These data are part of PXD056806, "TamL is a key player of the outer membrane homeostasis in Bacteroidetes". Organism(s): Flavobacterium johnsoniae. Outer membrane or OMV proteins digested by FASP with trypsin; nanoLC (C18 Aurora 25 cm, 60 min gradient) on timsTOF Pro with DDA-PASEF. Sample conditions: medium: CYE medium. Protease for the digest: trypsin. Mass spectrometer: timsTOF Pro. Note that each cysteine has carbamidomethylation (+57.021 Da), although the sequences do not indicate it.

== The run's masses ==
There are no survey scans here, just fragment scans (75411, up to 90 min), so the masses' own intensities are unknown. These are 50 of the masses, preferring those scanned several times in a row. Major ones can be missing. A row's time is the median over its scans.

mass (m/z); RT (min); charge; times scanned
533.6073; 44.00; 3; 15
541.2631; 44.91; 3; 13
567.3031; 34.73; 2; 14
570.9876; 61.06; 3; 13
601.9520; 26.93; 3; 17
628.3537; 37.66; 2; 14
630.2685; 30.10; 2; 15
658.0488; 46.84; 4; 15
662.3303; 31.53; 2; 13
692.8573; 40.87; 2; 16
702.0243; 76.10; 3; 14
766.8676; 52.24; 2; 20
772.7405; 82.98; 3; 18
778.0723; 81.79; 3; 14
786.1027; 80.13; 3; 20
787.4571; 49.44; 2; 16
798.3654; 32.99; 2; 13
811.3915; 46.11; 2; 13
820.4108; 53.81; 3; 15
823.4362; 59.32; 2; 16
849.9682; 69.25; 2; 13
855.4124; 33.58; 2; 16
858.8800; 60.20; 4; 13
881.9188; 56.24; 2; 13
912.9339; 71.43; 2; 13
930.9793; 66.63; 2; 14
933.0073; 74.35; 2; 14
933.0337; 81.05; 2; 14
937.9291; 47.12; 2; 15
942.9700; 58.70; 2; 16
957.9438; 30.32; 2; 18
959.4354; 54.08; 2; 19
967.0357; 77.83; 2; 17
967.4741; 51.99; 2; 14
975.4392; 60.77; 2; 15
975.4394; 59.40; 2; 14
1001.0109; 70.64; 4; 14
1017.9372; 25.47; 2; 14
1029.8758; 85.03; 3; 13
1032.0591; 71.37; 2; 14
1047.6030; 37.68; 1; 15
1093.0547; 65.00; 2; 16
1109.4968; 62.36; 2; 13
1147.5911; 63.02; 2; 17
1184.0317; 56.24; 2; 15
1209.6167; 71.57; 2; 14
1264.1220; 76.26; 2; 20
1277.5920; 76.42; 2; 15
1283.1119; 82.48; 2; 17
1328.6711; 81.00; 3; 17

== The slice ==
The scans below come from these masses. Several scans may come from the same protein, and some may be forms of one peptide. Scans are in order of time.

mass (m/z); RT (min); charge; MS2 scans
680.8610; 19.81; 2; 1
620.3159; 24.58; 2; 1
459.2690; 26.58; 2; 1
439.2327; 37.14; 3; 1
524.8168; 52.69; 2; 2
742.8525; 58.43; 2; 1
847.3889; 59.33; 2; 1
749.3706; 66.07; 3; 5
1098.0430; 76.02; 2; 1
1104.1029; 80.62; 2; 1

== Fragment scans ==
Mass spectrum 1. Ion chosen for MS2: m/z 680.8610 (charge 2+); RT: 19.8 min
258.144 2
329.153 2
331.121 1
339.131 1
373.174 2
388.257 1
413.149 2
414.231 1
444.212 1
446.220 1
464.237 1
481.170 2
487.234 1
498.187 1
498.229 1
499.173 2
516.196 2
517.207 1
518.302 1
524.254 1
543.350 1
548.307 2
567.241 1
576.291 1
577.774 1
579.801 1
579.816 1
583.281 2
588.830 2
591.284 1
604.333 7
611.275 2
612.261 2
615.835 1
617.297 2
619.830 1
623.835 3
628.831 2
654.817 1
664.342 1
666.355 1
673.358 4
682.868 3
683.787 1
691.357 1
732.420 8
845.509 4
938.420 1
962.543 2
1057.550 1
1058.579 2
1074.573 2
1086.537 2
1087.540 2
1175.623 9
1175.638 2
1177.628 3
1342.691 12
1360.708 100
Likeliest peptide: NATNDIKSEIQK (prob. 99%)
From: Sec-independent protein translocase protein TatA (SAMN05444388_101129, A0A1M5FVZ8)
What each peak is:
1360.708  precursor
1175.623  y(10)
732.420  y(6)
604.333  y(5)
845.509  y(7)
623.835  y(11)++
258.144  y(2)-NH3
611.275  b(6)-H2O
612.261  b(6)-NH3
516.196  b(5)
1087.540  b(10) iso1
1086.537  b(10)
1074.573  y(9)
499.173  b(5)-NH3
331.121  internal TND
487.234  b(9)++
579.801  y(10)-NH3++
498.187  b(5)-H2O
1057.550  y(9)-NH3
388.257  y(3)

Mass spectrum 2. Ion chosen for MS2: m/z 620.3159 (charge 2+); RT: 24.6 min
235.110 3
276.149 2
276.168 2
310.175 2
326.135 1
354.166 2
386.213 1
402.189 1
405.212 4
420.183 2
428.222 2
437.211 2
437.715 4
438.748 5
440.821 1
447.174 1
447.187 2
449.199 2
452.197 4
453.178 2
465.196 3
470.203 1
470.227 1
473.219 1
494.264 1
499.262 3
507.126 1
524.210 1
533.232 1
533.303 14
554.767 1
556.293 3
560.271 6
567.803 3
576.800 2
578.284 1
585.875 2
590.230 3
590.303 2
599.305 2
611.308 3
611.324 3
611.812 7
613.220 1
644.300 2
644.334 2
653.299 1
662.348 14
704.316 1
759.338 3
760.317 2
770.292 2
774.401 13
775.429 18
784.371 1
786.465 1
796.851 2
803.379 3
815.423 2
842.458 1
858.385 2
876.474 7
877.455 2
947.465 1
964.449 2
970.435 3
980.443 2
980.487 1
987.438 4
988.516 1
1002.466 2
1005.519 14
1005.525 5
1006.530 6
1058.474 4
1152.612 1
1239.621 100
Likeliest peptide: SFETLEKETR (prob. 99%)
From: Carboxyl-terminal processing protease (SAMN05444388_101511, A0A1M5GQG6)
What each peak is:
1239.621  precursor
775.429  y(6)
662.348  y(5)
1005.519  y(8)
533.303  y(4)
611.812  precursor-NH3++
876.474  y(7)
1006.530  y(8) iso1
560.271  b(5)-H2O
438.748  y(7)++
405.212  y(3)
235.110  b(2)
611.308  precursor-H2O++
465.196  b(4)
567.803  y(9)-H2O++
644.334  y(5)-H2O
576.800  y(9)++
964.449  b(8)
447.187  b(4)-H2O
276.168  y(2)
578.284  b(5)
494.264  y(8)-H2O++
1152.612  y(9)

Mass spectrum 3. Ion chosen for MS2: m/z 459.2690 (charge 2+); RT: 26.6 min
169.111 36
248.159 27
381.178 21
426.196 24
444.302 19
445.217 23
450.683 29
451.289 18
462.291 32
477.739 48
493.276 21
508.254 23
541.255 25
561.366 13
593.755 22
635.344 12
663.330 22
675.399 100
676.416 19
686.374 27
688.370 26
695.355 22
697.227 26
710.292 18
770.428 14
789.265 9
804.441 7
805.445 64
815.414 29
Likeliest peptide: LENVTLTK (prob. 99%)
From: Uncharacterized protein (SAMN05444388_111106, A0A1M5TG64)
What each peak is:
675.399  y(6)
462.291  y(4)
248.159  y(2)
561.366  y(5)
804.441  y(7)

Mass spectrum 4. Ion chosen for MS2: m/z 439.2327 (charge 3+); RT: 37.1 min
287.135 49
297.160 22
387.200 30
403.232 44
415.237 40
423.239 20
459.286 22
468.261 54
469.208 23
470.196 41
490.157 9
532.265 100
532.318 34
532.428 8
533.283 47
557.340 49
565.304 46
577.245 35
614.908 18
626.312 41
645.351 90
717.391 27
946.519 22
Likeliest peptide: DAGKDIALEVER (prob. 90%)
From: Carboxyl-terminal processing protease (SAMN05444388_101511, A0A1M5GQG6)
What each peak is:
532.265  y(4)
645.351  y(5)
287.135  y(2)-NH3
565.304  y(10)++
403.232  y(3)
415.237  y(7)++
469.208  b(5)-H2O

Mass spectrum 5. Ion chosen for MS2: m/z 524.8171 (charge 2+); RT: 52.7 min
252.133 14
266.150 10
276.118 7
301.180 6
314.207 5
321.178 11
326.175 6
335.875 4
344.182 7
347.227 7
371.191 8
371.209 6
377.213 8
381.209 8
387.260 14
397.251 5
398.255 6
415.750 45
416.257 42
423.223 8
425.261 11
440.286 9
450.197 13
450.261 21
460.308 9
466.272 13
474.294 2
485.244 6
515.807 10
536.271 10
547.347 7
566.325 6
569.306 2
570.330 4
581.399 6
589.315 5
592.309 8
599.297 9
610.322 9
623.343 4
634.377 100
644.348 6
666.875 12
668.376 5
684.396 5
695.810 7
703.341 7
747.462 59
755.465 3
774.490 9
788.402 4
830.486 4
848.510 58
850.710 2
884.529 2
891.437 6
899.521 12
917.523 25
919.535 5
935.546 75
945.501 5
Likeliest peptide: LSTLSSLVTK (prob. 99%)
From: Carboxyl-terminal processing protease (SAMN05444388_101511, A0A1M5GQG6)
What each peak is:
634.377  y(6)
935.546  y(9)
747.462  y(7)
848.510  y(8)
415.750  y(8)-H2O++
917.523  y(9)-H2O
515.807  precursor-H2O++
460.308  y(4)
347.227  y(3)
547.347  y(5)
397.251  b(4)-H2O
314.207  internal LVT
684.396  b(7)-H2O
589.315  b(6)
830.486  y(8)-H2O

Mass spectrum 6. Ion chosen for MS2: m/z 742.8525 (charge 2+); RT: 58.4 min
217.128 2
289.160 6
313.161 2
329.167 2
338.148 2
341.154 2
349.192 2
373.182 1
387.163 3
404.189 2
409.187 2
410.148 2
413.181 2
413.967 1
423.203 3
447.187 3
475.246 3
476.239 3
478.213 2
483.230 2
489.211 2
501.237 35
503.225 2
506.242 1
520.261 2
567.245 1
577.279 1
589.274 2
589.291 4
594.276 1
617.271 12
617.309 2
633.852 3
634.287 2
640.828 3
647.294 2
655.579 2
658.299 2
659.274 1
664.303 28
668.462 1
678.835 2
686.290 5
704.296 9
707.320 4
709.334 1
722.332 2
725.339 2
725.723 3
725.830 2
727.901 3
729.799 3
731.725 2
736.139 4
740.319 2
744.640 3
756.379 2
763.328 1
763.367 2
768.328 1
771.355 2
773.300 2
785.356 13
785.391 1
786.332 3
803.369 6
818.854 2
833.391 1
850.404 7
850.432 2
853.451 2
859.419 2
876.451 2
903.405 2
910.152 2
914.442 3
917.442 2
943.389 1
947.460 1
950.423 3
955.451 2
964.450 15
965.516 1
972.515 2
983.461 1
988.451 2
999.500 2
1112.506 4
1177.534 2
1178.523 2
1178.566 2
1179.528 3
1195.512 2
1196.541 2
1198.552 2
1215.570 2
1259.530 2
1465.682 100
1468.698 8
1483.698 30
Likeliest peptide: none found

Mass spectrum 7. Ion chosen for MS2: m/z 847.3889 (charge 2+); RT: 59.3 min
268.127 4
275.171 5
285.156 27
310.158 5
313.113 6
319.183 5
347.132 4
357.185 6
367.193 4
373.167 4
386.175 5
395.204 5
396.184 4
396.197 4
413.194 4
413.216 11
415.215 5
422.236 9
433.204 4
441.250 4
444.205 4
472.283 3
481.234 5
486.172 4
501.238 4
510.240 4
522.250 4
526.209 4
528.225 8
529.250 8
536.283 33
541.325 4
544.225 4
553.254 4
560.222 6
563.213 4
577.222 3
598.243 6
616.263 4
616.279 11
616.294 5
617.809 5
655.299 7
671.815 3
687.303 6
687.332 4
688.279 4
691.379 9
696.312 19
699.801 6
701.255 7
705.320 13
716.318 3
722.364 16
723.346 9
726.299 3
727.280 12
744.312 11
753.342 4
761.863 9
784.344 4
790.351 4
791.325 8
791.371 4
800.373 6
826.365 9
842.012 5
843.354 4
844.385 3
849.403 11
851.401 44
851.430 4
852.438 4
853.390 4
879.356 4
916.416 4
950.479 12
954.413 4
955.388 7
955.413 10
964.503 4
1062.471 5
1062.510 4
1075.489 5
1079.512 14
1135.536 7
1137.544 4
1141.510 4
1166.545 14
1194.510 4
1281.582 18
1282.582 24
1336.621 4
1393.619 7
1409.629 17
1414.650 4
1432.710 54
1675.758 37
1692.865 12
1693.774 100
Likeliest peptide: NGLQDSEVEWNFQK (prob. 99%)
From: Glutathione peroxidase (BKM63_18440, A0A1J7C583)
What each peak is:
1693.774  precursor
851.401  y(6)
536.283  y(4)
285.156  b(3)
1282.582  y(10) iso1
696.312  y(11)-H2O++
1281.582  y(10)
1409.629  y(11)
722.364  y(5)
1166.545  y(9)
1079.512  y(8)
705.320  y(11)++
727.280  b(7)-NH3
950.479  y(7)
413.216  b(4)
744.312  b(7)
761.863  y(12)++
422.236  y(3)
826.365  b(8)-NH3
955.388  b(9)-NH3
598.243  b(6)-NH3
395.204  b(4)-H2O
275.171  y(2)
954.413  b(9)-H2O
396.184  b(4)-NH3
753.342  y(12)-NH3++
268.127  b(3)-NH3
444.205  internal LQDS
716.318  a(7)
726.299  b(7)-H2O

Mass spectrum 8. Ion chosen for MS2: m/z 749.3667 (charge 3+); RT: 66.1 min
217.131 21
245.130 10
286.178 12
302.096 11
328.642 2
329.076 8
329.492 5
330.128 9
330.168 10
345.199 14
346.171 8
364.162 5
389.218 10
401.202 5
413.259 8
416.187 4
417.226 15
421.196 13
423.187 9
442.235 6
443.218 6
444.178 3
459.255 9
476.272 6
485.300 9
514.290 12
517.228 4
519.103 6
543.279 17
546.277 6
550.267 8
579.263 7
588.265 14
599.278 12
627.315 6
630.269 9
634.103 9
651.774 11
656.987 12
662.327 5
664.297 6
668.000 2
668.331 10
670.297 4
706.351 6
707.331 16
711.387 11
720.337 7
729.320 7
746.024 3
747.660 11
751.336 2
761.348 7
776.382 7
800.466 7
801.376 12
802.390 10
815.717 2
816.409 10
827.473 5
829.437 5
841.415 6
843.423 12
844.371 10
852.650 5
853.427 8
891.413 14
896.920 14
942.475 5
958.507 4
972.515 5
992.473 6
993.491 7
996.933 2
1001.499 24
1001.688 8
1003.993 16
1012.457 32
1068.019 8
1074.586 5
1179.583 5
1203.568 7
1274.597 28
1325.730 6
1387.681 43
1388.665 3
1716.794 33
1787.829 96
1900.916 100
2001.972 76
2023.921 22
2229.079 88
Likeliest peptide: IMTLADDVIVYPAHGAGSACGK (prob. 99%)
From: Beta-lactamase domain protein (Fjoh_4881, A5FA92)
What each peak is:
1900.916  y(19)
1787.829  y(18)
2001.972  y(20)
1387.681  y(14)
1716.794  y(17)
1012.457  y(11)
1274.597  y(13)
1001.499  y(20)++
588.265  y(12)++
286.178  internal TLA
801.376  y(16)++
302.096  internal ADD
844.371  y(9)
245.130  b(2)
330.128  internal DDV
459.255  b(4)
579.263  y(6)
841.415  b(8)-H2O
992.473  y(20)-H2O++
627.315  b(6)-H2O
401.202  internal TLAD
364.162  y(3)
972.515  b(9)

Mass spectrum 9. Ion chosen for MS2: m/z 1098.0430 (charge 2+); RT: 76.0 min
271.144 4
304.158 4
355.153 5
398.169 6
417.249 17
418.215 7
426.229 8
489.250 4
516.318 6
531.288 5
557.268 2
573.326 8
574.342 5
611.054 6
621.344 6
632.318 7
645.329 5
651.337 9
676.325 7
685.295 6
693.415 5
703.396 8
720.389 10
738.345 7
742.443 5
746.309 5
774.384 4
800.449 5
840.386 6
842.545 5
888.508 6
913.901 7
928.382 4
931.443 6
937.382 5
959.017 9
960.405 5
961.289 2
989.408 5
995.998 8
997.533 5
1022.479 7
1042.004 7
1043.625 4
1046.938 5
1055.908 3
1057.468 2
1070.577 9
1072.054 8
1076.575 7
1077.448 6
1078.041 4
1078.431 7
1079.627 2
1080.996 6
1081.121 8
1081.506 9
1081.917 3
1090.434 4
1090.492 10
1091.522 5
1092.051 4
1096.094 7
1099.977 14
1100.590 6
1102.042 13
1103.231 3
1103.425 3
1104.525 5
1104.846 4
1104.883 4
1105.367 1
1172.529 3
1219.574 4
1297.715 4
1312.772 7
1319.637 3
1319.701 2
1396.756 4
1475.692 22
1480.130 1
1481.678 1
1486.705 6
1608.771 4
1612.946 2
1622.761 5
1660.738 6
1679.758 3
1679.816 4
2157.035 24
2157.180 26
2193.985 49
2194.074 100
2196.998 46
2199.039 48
Likeliest peptide: GFVIVGFPAN[+0.9840]NFASQEPGTNK (prob. 30%); or GFVIVGFPANN[+0.9840]FASQEPGTNK (prob. 30%)
From: Glutathione peroxidase (BKM63_18440, A0A1J7C583), if the peptide is right
What each peak is (first sequence):
1475.692  y(14)
417.249  b(4)
995.998  y(19)++
738.345  y(14)++
840.386  y(16)++
516.318  b(5)
888.508  b(9)
931.443  y(9)
645.329  y(6)
1622.761  y(15)
1679.816  b(16)
1679.758  y(16)

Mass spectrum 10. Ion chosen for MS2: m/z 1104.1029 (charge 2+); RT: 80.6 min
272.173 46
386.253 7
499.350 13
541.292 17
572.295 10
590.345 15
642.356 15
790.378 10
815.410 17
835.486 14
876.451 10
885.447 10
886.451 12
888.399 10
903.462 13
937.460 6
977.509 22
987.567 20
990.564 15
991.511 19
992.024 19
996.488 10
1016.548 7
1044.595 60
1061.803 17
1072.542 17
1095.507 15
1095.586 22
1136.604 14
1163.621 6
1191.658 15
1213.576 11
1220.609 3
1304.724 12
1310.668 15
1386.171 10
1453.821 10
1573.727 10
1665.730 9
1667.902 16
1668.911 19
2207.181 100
Likeliest peptide: IIQADQSFIFGPGSTFIIPR (prob. 90%)
From: Transcriptional regulator, AraC family (Fjoh_3893, A5FD07)
What each peak is:
1044.595  y(10)
272.173  y(2)
1095.586  precursor-NH3++
987.567  y(9)
541.292  b(5)
1191.658  y(11)
903.462  b(8)
886.451  b(8)-NH3
1304.724  y(12)
885.447  b(8)-H2O
1016.548  b(9)
1163.621  b(10)

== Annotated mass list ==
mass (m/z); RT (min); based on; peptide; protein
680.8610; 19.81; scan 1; NATNDIKSEIQK; Sec-independent protein translocase protein TatA (A0A1M5FVZ8)
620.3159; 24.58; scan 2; SFETLEKETR; Carboxyl-terminal processing protease (A0A1M5GQG6)
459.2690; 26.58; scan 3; LENVTLTK; Uncharacterized protein (A0A1M5TG64)
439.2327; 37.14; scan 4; DAGKDIALEVER; Carboxyl-terminal processing protease (A0A1M5GQG6)
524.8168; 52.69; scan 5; LSTLSSLVTK; Carboxyl-terminal processing protease (A0A1M5GQG6)
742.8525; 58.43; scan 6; unassigned; -
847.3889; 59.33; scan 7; NGLQDSEVEWNFQK; Glutathione peroxidase (A0A1J7C583)
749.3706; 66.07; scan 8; IMTLADDVIVYPAHGAGSACGK; Beta-lactamase domain protein (A5FA92)
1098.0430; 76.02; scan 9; GFVIVGFPAN[+0.9840]NFASQEPGTNK (only a guess); Glutathione peroxidase (A0A1J7C583), if the peptide is right
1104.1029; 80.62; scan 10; IIQADQSFIFGPGSTFIIPR; Transcriptional regulator, AraC family (A5FD07)

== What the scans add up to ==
- Scans 2, 4 and 5: 3 peptides of Carboxyl-terminal processing protease (SAMN05444388_101511, A0A1M5GQG6). These scans cover residues 174-183, 201-210 and 396-407 of its 727 residues.